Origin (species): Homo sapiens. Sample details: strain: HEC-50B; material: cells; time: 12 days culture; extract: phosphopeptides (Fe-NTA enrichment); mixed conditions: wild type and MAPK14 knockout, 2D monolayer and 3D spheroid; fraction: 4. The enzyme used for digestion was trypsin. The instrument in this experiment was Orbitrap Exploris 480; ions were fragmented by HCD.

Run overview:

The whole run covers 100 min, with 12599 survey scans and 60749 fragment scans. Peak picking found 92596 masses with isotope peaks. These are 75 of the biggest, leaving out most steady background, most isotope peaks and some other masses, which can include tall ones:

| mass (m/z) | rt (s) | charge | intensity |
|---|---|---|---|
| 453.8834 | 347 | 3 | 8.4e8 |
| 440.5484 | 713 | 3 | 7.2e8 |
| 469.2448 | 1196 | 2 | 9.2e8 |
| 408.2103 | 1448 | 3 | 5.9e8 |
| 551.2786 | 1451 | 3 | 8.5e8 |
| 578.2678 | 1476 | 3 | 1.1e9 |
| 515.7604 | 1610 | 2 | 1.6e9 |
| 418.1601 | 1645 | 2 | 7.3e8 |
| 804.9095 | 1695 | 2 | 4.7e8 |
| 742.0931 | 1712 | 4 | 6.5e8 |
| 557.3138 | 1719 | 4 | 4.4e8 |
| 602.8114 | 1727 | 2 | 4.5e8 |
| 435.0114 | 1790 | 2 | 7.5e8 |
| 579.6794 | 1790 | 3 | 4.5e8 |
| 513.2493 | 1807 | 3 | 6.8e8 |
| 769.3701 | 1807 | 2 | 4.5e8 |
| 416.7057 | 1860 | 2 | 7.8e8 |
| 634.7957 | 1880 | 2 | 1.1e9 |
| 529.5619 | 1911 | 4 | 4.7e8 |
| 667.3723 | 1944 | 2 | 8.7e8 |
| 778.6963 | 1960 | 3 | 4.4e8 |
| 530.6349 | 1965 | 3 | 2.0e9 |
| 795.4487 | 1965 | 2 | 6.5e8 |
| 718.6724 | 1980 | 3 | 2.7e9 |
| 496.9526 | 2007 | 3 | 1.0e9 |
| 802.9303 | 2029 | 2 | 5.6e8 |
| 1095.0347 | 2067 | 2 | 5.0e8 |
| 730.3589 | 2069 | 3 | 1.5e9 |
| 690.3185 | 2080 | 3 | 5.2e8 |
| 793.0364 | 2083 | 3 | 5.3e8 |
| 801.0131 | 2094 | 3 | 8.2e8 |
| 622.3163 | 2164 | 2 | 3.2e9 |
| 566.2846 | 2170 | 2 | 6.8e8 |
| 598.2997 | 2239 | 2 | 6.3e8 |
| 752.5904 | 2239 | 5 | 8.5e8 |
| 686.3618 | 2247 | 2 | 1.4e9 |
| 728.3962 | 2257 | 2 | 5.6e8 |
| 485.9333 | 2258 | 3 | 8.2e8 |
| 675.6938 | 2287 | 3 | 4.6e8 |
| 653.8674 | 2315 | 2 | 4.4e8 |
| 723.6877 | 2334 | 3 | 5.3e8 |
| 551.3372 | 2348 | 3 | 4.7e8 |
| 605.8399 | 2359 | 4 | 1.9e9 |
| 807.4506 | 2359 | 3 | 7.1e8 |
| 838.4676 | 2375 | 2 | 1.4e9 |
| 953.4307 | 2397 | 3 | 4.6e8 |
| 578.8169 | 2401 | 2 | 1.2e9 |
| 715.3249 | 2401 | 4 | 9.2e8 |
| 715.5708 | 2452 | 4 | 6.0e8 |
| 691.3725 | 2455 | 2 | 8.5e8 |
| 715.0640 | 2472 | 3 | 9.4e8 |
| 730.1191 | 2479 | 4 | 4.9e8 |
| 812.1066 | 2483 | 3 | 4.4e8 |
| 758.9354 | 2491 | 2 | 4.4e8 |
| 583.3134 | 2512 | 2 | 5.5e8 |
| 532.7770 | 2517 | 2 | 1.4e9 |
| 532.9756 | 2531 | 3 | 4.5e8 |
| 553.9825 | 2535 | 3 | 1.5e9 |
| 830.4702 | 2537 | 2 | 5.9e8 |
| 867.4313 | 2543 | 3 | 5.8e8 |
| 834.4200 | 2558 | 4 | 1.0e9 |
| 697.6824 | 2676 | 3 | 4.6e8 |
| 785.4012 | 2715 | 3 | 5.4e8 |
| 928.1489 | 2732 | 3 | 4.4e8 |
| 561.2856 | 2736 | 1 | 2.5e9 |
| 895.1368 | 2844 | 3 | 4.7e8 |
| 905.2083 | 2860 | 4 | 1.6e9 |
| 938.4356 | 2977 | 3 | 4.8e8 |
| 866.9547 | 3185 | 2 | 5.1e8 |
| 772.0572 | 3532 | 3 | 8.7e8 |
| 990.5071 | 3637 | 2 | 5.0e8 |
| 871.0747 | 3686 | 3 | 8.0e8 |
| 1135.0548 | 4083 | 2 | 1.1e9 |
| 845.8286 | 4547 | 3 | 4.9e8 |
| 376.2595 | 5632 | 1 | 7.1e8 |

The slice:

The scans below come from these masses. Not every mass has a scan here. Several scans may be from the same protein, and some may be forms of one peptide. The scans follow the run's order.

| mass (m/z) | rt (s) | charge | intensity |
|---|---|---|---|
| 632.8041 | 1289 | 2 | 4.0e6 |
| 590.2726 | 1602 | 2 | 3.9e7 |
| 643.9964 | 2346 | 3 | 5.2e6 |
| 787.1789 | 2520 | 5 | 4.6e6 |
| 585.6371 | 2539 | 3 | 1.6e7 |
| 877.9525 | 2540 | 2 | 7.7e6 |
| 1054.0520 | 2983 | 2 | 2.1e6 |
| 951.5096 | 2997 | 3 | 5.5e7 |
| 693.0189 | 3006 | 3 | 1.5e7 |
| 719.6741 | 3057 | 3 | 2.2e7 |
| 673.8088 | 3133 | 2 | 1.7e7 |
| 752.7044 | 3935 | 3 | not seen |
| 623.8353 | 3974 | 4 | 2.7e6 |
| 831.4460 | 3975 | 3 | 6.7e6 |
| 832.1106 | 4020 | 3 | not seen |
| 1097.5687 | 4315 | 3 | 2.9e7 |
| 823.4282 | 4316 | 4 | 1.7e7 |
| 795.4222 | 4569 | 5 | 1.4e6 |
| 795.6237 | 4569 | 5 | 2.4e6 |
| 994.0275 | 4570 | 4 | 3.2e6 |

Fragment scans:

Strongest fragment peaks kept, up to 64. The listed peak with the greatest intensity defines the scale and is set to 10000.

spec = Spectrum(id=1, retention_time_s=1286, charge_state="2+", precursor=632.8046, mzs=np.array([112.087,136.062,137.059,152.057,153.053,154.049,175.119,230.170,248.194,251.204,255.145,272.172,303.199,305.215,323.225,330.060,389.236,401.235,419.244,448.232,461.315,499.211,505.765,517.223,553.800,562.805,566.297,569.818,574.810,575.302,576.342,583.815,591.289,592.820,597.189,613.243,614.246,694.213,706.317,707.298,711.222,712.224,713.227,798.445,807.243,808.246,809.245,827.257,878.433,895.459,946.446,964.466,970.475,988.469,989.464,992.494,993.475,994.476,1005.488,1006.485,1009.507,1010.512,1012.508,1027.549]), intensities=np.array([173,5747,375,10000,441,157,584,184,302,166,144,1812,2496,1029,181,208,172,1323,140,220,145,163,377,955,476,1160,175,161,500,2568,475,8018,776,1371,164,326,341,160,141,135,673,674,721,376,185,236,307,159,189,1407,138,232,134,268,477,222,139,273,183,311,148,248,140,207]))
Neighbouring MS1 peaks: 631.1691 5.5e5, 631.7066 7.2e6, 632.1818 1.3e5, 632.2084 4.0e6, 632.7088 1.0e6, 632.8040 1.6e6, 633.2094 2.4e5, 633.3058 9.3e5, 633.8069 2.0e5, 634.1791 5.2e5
Fragment annotation:
y1	175.12
y2	272.17
b1	461.32
b2	576.34
y2-17	255.15
y5-98	591.29
y6-98	706.32
b5-98	895.46
b5-98(2+)	448.23
b6-98	992.49
parent-98(2+)	583.82
imm R-17	112.09
tag ion	305.22
Interpretation: [TMTpro]-RDSYS[Phospho]PR - 40%

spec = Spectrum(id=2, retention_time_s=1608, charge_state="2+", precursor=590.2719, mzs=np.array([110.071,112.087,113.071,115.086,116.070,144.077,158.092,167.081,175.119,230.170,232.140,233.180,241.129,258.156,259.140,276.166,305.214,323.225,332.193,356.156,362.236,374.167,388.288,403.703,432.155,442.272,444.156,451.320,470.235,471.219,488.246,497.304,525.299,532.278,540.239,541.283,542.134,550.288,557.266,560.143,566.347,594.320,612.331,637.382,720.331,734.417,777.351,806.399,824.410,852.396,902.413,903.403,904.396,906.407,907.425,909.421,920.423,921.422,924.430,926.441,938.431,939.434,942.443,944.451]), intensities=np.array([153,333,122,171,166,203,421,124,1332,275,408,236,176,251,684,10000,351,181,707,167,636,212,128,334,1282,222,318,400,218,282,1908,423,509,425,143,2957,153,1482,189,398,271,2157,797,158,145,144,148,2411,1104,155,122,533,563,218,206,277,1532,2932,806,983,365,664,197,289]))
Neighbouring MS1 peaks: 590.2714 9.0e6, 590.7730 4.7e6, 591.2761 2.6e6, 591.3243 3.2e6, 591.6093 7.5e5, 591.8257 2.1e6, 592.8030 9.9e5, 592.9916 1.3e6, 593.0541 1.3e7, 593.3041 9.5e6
Fragment annotation:
y1	175.12
y2	276.17
y4	488.25
b1	362.24
b2	525.30
y1-17	158.09
y2-18	258.16
y2-17	259.14
y3-17	374.17
y4-18	470.24
y4-17	471.22
y5-98	557.27
y6-98	720.33
b3-98	594.32
b5-98	806.40
a2	497.30
parent-98(2+)	541.28
imm R-17	112.09
tag ion	305.21
Interpretation: [TMTpro]-GYS[Phospho]PDTR - 99%

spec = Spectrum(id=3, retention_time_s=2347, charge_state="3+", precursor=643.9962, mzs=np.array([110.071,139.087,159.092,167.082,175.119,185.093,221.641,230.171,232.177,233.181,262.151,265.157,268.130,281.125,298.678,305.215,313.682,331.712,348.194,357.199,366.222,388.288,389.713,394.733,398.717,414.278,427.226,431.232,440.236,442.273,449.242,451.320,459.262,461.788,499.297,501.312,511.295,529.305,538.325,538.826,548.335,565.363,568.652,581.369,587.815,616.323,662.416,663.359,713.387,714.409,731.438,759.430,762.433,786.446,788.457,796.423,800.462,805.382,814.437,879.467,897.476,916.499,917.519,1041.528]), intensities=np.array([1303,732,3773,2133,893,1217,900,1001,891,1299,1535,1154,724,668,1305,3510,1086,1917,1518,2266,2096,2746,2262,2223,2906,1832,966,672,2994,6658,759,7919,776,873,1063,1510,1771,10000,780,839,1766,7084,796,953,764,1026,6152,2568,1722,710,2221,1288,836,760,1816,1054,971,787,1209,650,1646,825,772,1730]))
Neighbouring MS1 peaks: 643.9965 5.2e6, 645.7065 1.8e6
Fragment annotation:
y1	451.32
y2	565.36
y3	662.42
y3(2+)	331.71
b1	442.27
b1(2+)	221.64
b2	529.31
b2(2+)	265.16
b3(2+)	313.68
b4	713.39
b4(2+)	357.20
b5	814.44
y2-17	548.34
y4-98	731.44
y4-98(2+)	366.22
y5-98	917.52
y5-98(2+)	459.26
b2-18	511.30
b4-18(2+)	348.19
b5-18	796.42
b5-18(2+)	398.72
b6-18	897.48
b6-18(2+)	449.24
a1	414.28
a2	501.31
a5	786.45
int. SP-18	167.08
int. SP	185.09
imm H	110.07
imm W	159.09
tag ion	305.22
Interpretation: [TMTpro]-HSPSTTWS[Phospho]PNK[TMTpro] - 99%

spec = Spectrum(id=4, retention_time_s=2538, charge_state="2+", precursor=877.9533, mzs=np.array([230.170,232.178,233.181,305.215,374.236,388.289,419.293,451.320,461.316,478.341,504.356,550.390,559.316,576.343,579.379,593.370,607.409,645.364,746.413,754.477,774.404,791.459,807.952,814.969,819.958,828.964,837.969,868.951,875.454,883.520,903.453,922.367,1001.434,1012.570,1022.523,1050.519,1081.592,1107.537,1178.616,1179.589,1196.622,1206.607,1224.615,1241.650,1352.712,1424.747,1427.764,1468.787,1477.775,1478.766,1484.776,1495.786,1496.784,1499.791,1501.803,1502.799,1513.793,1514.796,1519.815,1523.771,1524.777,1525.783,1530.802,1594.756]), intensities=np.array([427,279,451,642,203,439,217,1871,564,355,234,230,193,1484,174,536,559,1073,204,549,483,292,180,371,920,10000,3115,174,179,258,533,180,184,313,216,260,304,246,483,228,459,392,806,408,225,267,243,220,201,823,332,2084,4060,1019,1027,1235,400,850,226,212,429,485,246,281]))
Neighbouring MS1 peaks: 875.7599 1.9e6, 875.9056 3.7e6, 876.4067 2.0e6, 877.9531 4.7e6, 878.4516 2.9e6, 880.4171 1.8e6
Fragment annotation:
y1	451.32
y2	550.39
y3	607.41
y4	754.48
y5	883.52
y6	1012.57
b1	461.32
b2	576.34
b5	1001.43
y7-98	1081.59
y8-98	1196.62
b2-17	559.32
b3-98	645.36
b4-98	774.40
b5-98	903.45
b6-98	1050.52
b7-98	1107.54
b8-98	1206.61
parent-98(2+)	828.96
parent-18(2+)	868.95
tag ion	305.22
Interpretation: [TMTpro]-RDS[Phospho]EEFGVK[TMTpro] - 99%

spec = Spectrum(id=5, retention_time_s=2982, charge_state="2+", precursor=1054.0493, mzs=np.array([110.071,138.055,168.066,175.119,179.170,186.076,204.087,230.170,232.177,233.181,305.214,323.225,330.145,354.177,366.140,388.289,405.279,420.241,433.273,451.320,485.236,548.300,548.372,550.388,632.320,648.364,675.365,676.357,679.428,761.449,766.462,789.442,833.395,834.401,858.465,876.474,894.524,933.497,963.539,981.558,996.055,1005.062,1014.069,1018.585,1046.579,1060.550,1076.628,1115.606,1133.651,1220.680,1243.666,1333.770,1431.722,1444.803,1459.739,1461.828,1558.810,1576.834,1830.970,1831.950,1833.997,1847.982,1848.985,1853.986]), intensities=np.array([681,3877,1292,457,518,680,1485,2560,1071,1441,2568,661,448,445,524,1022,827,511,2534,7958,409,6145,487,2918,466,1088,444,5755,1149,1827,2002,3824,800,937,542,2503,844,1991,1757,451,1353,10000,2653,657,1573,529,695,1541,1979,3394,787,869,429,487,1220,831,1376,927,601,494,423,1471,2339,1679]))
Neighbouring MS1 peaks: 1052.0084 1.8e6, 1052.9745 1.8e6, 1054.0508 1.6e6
Fragment annotation:
y1	451.32
y2	550.39
y3	679.43
y4	766.46
y5	894.52
b1	433.27
b2	548.30
b3	676.36
b4	789.44
b5	876.47
b6	933.50
b7	1046.58
y6-98	963.54
y7-98	1076.63
y8-98	1133.65
y9-98	1220.68
y10-98	1333.77
y11-98	1461.83
b5-18	858.47
b8-98	1115.61
b9-98	1243.67
b11-98	1459.74
b12-98	1558.81
a1	405.28
a3	648.36
a4	761.45
a7	1018.59
parent-98(2+)	1005.06
tag ion	305.21
Interpretation: [TMTpro]-QDQISGLS[Phospho]QSEVK[TMTpro] - 99%

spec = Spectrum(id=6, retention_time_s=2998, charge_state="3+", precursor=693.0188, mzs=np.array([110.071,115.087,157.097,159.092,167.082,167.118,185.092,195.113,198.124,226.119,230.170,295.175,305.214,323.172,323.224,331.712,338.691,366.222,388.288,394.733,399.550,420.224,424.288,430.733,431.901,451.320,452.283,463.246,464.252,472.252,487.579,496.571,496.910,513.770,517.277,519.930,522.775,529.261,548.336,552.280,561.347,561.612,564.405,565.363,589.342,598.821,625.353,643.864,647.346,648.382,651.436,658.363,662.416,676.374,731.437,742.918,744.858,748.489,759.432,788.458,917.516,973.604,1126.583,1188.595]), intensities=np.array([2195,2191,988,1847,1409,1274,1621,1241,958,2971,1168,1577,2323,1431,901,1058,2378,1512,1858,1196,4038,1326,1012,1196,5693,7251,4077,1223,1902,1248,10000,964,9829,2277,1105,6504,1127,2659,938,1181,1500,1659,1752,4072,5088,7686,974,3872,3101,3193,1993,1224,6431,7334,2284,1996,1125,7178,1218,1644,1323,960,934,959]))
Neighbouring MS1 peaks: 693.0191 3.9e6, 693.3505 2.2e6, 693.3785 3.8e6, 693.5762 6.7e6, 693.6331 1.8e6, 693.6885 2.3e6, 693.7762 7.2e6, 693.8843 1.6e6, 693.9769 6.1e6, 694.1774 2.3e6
Against scan 3, this peptide measures about 147.07 Da heavier. Shared peaks include that scan's y1, y2, y3 and y3(2+). Shifted by that mass, divided by the ion's charge: that scan's b1 to 589.34 (b2 here), b1(2+) to 295.18 (b2(2+) here), b2 to 676.37 (b3 here), b2(2+) to 338.69 (b3(2+) here), b4(2+) to 430.73 (b5(2+) here).
Fragment annotation:
y1	451.32
y2	565.36
y3	662.42
y3(2+)	331.71
y10(2+)	744.86
y10(3+)	496.91
b1	452.28
b2	589.34
b2(2+)	295.18
b3	676.37
b3(2+)	338.69
b5(2+)	430.73
y2-17	548.34
y4-98	731.44
y4-98(2+)	366.22
y5-98	917.52
b3-18	658.36
b6-18(2+)	472.25
b7-18(2+)	522.78
a1	424.29
a2	561.35
a3	648.38
imm H	110.07
imm W	159.09
tag ion	305.21
Interpretation: [TMTpro]-FHSPSTTWS[Phospho]PNK[TMTpro] - 90%; or [TMTpro]-FHSPST[Phospho]TWSPNK[TMTpro] - 10%

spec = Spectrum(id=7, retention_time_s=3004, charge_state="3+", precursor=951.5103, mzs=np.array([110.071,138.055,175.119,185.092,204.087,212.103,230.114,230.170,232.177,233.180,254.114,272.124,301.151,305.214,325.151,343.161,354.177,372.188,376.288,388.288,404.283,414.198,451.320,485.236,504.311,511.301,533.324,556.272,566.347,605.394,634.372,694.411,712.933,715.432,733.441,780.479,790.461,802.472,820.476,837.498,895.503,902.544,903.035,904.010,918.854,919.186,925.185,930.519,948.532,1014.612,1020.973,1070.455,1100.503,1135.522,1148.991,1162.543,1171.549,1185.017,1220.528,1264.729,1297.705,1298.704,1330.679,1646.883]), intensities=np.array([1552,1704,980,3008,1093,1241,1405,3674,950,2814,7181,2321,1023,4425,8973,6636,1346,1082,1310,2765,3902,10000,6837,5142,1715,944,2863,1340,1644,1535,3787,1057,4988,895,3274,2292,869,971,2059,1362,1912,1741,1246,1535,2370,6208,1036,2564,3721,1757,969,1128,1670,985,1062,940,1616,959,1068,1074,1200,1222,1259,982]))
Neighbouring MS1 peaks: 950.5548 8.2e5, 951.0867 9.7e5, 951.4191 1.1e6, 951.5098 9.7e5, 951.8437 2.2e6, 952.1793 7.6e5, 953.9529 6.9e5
Fragment annotation:
y1	451.32
y2	566.35
y4	780.48
y5	895.50
y7(2+)	712.93
b1	404.28
b2	533.32
b3	634.37
b4	733.44
b5	820.48
b6	948.53
y11-98(2+)	904.01
b4-18	715.43
b6-18	930.52
b10-98	1330.68
a1	376.29
parent-98(3+)	918.85
tag ion	305.21
parent-98(3+) iso1	919.19
Interpretation: [TMTpro]-VETVSQPSES[Phospho]PK[TMTpro]DTIDK[TMTpro] - 80%; or [TMTpro]-VETVSQPS[Phospho]ESPK[TMTpro]DTIDK[TMTpro] - 20%

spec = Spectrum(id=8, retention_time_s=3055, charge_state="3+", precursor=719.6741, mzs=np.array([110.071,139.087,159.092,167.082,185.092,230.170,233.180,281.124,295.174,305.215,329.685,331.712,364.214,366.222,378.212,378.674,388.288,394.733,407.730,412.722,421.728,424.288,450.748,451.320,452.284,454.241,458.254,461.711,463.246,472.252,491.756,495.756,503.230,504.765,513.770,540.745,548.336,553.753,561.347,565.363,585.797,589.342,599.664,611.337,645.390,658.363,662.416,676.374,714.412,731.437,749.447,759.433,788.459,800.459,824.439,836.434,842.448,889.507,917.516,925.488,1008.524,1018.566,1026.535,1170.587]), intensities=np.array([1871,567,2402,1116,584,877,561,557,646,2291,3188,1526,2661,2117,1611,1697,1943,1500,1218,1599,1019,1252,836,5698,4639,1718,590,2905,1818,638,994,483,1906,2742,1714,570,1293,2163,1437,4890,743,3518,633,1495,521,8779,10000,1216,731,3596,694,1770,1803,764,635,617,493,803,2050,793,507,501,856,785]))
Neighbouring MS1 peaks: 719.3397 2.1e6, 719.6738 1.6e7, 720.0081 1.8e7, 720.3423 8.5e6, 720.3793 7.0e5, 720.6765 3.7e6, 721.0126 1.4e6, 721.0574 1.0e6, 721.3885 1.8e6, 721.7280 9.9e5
Against scan 6, this peptide measures about 79.97 Da heavier. Recurring here: that scan's b1, b2, b2(2+), y1, y2, y3 and y3(2+). Shifted by that mass, divided by the ion's charge: that scan's b3(2+) to 378.67.
Fragment annotation:
y1	451.32
y2	565.36
y3	662.42
y3(2+)	331.71
b1	452.28
b2	589.34
b2(2+)	295.17
b3(2+)	378.67
y2-17	548.34
y3-17	645.39
y4-98	731.44
y4-98(2+)	366.22
y5-98	917.52
y6-98	1018.57
b3-98	658.36
b3-98(2+)	329.69
b4-98(2+)	378.21
b5-98	842.45
b5-98(2+)	421.73
b5-18(2+)	461.71
b6-98(2+)	472.25
a1	424.29
a2	561.35
int. PS-18	167.08
int. PS	185.09
imm H	110.07
imm W	159.09
tag ion	305.22
Interpretation: [TMTpro]-FHS[Phospho]PSTTWS[Phospho]PNK[TMTpro] - 95%

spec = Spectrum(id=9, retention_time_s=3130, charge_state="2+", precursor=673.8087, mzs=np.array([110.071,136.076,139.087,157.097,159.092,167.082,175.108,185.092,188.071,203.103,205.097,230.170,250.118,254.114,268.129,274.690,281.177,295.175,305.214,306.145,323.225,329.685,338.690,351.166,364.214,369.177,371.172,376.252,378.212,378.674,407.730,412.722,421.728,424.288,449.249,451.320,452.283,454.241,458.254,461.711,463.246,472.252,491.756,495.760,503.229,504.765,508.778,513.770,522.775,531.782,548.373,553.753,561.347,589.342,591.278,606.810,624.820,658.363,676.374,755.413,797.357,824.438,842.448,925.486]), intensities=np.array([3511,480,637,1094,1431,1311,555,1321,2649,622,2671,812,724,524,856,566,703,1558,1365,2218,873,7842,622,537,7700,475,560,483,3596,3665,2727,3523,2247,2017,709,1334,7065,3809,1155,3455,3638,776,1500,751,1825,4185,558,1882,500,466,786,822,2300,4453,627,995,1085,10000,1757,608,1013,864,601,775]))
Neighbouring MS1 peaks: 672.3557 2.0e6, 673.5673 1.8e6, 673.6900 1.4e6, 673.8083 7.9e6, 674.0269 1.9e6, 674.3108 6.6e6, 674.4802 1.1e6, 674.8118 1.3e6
Fragment annotation:
y1	205.10
y2	306.15
y5	591.28
b1	452.28
b2	589.34
y7-98	797.36
b3-98	658.36
b4-98	755.41
b4-98(2+)	378.21
b5-98	842.45
b5-98(2+)	421.73
b5-18(2+)	461.71
b6-98(2+)	472.25
b7-98(2+)	522.78
a1	424.29
a2	561.35
parent-98(2+)	624.82
int. PS-28	157.10
int. PS-18	167.08
int. TT-28	175.11
int. PS	185.09
int. TT	203.10
imm H	110.07
imm W	159.09
tag ion	305.21
Interpretation: [TMTpro]-FHS[Phospho]PSTTW - 99%

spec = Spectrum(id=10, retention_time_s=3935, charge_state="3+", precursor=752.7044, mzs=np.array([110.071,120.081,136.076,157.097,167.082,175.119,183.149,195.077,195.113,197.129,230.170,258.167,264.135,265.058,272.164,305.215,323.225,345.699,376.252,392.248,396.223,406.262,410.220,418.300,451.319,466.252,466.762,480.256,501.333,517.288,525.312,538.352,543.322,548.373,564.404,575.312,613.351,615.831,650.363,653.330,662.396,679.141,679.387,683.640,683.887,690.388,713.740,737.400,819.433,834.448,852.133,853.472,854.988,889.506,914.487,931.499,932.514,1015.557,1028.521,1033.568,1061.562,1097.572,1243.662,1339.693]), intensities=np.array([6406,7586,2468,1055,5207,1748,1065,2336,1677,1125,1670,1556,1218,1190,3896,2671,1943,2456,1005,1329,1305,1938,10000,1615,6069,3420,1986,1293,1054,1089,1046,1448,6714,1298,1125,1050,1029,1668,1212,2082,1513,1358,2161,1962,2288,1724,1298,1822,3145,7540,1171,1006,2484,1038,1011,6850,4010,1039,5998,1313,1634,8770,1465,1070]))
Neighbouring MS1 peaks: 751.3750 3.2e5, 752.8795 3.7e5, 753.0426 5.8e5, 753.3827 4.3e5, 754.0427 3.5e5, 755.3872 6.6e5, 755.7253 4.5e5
Fragment annotation:
y1	175.12
y4	480.26
y6	650.36
y7	737.40
y8	834.45
y9	931.50
y9(2+)	466.25
b1	406.26
b2	543.32
b2(2+)	272.16
b3	690.39
b3(2+)	345.70
b4	819.43
b4(2+)	410.22
b5	932.51
b5(2+)	466.76
b6	1061.56
y11-98	1097.57
y13-98	1339.69
b2-18	525.31
a3	662.40
a6	1033.57
int. PP	195.11
int. PS[Phospho]	265.06
imm H	110.07
imm F	120.08
tag ion	305.22
Interpretation: [TMTpro]-THFELEPS[Phospho]PPSGLGFTR - 99%

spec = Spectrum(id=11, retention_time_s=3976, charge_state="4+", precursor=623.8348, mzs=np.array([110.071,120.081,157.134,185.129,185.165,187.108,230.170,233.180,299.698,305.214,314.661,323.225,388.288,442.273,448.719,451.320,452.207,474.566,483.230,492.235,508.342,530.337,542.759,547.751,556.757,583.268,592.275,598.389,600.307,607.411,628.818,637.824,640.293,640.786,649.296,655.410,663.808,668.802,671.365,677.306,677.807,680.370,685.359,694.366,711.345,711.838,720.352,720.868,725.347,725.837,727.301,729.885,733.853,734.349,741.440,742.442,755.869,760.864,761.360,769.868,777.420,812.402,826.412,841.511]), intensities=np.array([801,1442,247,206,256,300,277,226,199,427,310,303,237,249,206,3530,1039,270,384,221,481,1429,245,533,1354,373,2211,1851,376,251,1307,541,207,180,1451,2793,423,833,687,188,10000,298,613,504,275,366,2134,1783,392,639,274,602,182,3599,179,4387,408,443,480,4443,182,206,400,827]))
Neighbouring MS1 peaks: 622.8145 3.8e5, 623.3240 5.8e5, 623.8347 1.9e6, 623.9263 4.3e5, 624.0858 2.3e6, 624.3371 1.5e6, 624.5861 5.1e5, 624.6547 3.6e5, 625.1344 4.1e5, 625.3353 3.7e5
Fragment annotation:
y1	451.32
y2	598.39
y2(2+)	299.70
y3	655.41
y4	742.44
y5	841.51
b2(2+)	314.66
b6(2+)	448.72
b7(2+)	492.24
b8(2+)	556.76
b9(2+)	592.28
b10(2+)	649.30
b11(2+)	677.81
b12(2+)	734.35
b13(2+)	769.87
b14(2+)	826.41
b2-98	530.34
b5-98	741.44
b7-18(2+)	483.23
b8-18(2+)	547.75
b9-18(2+)	583.27
b10-18(2+)	640.29
b10-17(2+)	640.79
b11-98(2+)	628.82
b11-18(2+)	668.80
b12-98(2+)	685.36
b12-18(2+)	725.35
b12-17(2+)	725.84
b13-18(2+)	760.86
b13-17(2+)	761.36
b14-98(2+)	777.42
int. LA-28	157.13
int. LA	185.13
int. VS	187.11
imm F	120.08
tag ion	305.21
Interpretation: [TMTpro]-RS[Phospho]PGGGSEANGLALVSGFK[TMTpro] - 98%

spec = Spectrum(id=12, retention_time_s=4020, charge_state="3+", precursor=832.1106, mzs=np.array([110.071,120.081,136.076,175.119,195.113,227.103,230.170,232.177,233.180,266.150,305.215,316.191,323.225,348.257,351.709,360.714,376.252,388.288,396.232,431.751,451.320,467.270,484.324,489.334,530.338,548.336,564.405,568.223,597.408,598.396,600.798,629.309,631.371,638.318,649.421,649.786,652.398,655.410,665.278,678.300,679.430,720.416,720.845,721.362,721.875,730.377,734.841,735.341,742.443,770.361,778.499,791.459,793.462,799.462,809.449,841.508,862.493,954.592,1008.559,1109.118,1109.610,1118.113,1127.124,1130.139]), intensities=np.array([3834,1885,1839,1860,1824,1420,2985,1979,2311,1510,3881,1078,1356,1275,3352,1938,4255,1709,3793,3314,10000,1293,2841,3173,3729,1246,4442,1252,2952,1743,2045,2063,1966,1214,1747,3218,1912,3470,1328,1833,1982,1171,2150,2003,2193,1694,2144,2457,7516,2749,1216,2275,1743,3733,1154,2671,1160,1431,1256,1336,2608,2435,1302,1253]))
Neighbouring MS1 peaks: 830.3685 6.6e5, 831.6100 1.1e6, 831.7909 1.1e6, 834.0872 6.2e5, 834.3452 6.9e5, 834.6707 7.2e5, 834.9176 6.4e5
Fragment annotation:
y1	451.32
y3	655.41
y4	742.44
y5	841.51
y6	954.59
b10(2+)	649.79
b11(2+)	678.30
b12(2+)	734.84
b13(2+)	770.36
b2-18	530.34
b10-98(2+)	600.80
b11-98(2+)	629.31
imm F	120.08
tag ion	305.22
b12(2+) iso1	735.34
Interpretation: [TMTpro]-RSPGGGS[Phospho]EAN[Deamidated]GLALVSGFK[TMTpro] at M+1 - 85%

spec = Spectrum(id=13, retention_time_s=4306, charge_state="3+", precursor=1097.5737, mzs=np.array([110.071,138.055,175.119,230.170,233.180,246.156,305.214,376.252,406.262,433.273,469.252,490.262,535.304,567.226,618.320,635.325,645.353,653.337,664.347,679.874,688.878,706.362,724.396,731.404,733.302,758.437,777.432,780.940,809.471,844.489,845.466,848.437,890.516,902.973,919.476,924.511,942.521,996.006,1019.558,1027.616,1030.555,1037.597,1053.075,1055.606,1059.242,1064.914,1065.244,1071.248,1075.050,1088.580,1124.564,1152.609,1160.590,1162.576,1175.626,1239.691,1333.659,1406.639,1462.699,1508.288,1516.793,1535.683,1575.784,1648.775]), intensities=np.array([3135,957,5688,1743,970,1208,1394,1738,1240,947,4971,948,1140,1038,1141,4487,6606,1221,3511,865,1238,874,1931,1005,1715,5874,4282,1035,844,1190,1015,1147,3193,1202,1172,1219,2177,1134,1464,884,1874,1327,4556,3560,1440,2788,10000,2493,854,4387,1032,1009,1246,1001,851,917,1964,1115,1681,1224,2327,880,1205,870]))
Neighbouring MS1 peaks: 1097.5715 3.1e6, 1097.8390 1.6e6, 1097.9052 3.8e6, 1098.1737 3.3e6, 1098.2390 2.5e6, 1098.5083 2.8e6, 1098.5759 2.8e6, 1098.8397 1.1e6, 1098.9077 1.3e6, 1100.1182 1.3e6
Fragment annotation:
y1	175.12
y4	490.26
y5	618.32
y6	731.40
y7	844.49
y9	1030.56
y12	1333.66
y13	1462.70
y14	1575.78
y16(2+)	1053.08
y21(3+)	919.48
b1	406.26
b2	535.30
b3	664.35
b4	777.43
b5	890.52
b6	1019.56
b7-98	1088.58
b9-98(2+)	809.47
parent-98(3+)	1064.91
tag ion	305.21
parent-98(3+) iso1	1065.24
Interpretation: [TMTpro]-TEELIES[Phospho]PK[TMTpro]LESSEGEIIQTVDR - 99%

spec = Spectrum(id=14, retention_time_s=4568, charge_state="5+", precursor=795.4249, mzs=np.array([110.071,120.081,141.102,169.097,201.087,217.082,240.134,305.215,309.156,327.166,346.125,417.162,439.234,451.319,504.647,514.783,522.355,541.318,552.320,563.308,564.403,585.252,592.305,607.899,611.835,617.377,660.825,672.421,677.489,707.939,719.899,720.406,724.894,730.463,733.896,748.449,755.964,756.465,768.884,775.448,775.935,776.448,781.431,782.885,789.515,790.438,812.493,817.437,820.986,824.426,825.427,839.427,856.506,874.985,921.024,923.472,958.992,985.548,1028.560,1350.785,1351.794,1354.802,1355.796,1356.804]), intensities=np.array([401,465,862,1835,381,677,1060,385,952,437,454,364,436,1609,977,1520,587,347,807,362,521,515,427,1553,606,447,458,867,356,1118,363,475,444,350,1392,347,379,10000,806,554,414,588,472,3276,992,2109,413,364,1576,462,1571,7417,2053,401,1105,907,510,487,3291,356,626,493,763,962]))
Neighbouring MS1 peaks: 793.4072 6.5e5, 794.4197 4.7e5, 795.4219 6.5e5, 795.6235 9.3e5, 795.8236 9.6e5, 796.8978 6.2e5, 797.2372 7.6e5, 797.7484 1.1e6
Fragment annotation:
y1	451.32
y2	522.36
y5	789.52
y9(2+)	607.90
y10(2+)	672.42
y11(2+)	707.94
y12(2+)	756.47
y12(3+)	504.65
y13(2+)	820.99
y14(2+)	856.51
y15(2+)	921.02
y16(2+)	985.55
b3	775.45
b8(2+)	660.83
b10(2+)	782.89
b11(2+)	839.43
b13(2+)	923.47
b14(2+)	958.99
b6-98	1028.56
b6-98(2+)	514.78
b7-98(2+)	563.31
b8-98(2+)	611.84
b10-98(2+)	733.90
b11-98(2+)	790.44
int. PA-28	141.10
int. PA	169.10
int. EA	201.09
int. SE	217.08
int. PAA	240.13
int. PAAS	327.17
int. SEE	346.13
int. ASEE	417.16
int. PPPF	439.23
int. PPPFL	552.32
int. PAASEE	585.25
imm F	120.08
tag ion	305.22
Interpretation: [TMTpro]-WQRPSS[Phospho]PPPFLPAASEEAEPAEGLRVPGLAK[TMTpro] - 85%; or [TMTpro]-WQRPS[Phospho]SPPPFLPAASEEAEPAEGLRVPGLAK[TMTpro] - 15%

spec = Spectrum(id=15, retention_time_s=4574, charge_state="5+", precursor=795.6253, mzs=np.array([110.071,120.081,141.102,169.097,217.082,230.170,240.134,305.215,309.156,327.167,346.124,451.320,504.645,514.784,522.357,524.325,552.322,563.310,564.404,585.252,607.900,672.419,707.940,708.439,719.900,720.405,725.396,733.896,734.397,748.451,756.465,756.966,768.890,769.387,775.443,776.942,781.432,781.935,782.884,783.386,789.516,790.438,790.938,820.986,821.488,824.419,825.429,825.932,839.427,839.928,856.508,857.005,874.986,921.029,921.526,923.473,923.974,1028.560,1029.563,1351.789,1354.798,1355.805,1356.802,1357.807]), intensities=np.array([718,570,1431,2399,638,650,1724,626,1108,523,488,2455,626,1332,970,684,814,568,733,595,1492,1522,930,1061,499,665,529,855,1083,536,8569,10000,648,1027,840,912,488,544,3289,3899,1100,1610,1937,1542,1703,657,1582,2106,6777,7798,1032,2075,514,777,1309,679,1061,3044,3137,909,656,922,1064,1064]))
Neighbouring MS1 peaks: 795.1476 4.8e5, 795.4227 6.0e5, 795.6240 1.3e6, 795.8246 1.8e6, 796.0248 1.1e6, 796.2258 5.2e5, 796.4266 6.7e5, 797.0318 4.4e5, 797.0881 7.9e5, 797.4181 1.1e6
Fragment annotation:
y1	451.32
y2	522.36
y5	789.52
y9(2+)	607.90
y10(2+)	672.42
y11(2+)	707.94
y12(2+)	756.47
y12(3+)	504.65
y13(2+)	820.99
y14(2+)	856.51
y15(2+)	921.03
b10(2+)	782.88
b11(2+)	839.43
b13(2+)	923.47
b6-98	1028.56
b6-98(2+)	514.78
b7-98(2+)	563.31
b10-98(2+)	733.90
b11-98(2+)	790.44
int. PAA	240.13
int. PAAS	327.17
int. SEE	346.12
int. PPPFL	552.32
int. PAASEE	585.25
imm F	120.08
tag ion	305.22
y11(2+) iso1	708.44
b10-98(2+) iso1	734.40
y12(2+) iso1	756.97
b10(2+) iso1	783.39
b11-98(2+) iso1	790.94
y13(2+) iso1	821.49
b11(2+) iso1	839.93
y14(2+) iso1	857.01
y15(2+) iso1	921.53
b13(2+) iso1	923.97
b6-98 iso1	1029.56
Interpretation: [TMTpro]-WQRPSS[Phospho]PPPFLPAASEEAEPAEGLRVPGLAK[TMTpro] at M+1 - 80%; or [TMTpro]-WQRPS[Phospho]SPPPFLPAASEEAEPAEGLRVPGLAK[TMTpro] at M+1 - 15%

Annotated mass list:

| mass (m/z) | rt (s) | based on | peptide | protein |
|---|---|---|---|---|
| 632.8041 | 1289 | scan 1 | [TMTpro]-RDSYS[Phospho]PR (only a guess) | SCAF11, if the peptide is right |
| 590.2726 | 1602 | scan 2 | [TMTpro]-GYS[Phospho]PDTR | TJP3 |
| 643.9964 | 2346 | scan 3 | [TMTpro]-HSPSTTWS[Phospho]PNK[TMTpro] | SCAF11 |
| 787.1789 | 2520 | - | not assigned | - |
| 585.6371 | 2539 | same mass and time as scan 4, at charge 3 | [TMTpro]-RDS[Phospho]EEFGVK[TMTpro] | TJP3 |
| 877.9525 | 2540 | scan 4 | [TMTpro]-RDS[Phospho]EEFGVK[TMTpro] | TJP3 |
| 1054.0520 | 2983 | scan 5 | [TMTpro]-QDQISGLS[Phospho]QSEVK[TMTpro] | SCAF11 |
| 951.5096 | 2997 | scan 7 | [TMTpro]-VETVSQPSES[Phospho]PK[TMTpro]DTIDK[TMTpro] (site uncertain) | SCAF11 |
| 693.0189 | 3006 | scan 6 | [TMTpro]-FHSPSTTWS[Phospho]PNK[TMTpro] (site uncertain) | SCAF11 |
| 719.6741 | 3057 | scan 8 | [TMTpro]-FHS[Phospho]PSTTWS[Phospho]PNK[TMTpro] | SCAF11 |
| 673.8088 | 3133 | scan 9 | [TMTpro]-FHS[Phospho]PSTTW | SCAF11 |
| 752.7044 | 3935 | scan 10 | [TMTpro]-THFELEPS[Phospho]PPSGLGFTR | TJP3 |
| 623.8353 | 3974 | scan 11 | [TMTpro]-RS[Phospho]PGGGSEANGLALVSGFK[TMTpro] | TJP3 |
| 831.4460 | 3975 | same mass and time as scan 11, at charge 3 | [TMTpro]-RS[Phospho]PGGGSEANGLALVSGFK[TMTpro] | TJP3 |
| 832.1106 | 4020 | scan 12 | [TMTpro]-RSPGGGS[Phospho]EAN[Deamidated]GLALVSGFK[TMTpro] at M+1 | TJP3 |
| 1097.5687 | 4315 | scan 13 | [TMTpro]-TEELIES[Phospho]PK[TMTpro]LESSEGEIIQTVDR | SCAF11 |
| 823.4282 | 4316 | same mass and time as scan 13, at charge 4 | [TMTpro]-TEELIES[Phospho]PK[TMTpro]LESSEGEIIQTVDR | SCAF11 |
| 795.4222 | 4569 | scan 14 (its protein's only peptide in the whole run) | [TMTpro]-WQRPSS[Phospho]PPPFLPAASEEAEPAEGLRVPGLAK[TMTpro] (site uncertain) | TPRN (rests on one peptide) |
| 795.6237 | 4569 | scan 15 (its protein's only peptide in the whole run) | [TMTpro]-WQRPSS[Phospho]PPPFLPAASEEAEPAEGLRVPGLAK[TMTpro] at M+1 (site uncertain) | TPRN (rests on one peptide) |
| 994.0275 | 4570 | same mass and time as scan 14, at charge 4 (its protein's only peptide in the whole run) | [TMTpro]-WQRPSS[Phospho]PPPFLPAASEEAEPAEGLRVPGLAK[TMTpro] (site uncertain) | TPRN (rests on one peptide) |

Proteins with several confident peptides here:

- Scans 2, 4, 10, 11 and 12: 4 peptides of Tight junction protein ZO-3 (TJP3, O95049). These scans cover residues 163-181, 201-209, 376-382 and 482-498 of its 919 residues.
- Scans 3, 5, 6, 7, 8, 9 and 13: 6 peptides of Protein SCAF11 (SCAF11, Q99590). These scans cover residues 526-538, 602-624, 767-783 and 794-805 of its 1463 residues. Scan 1 may belong here too.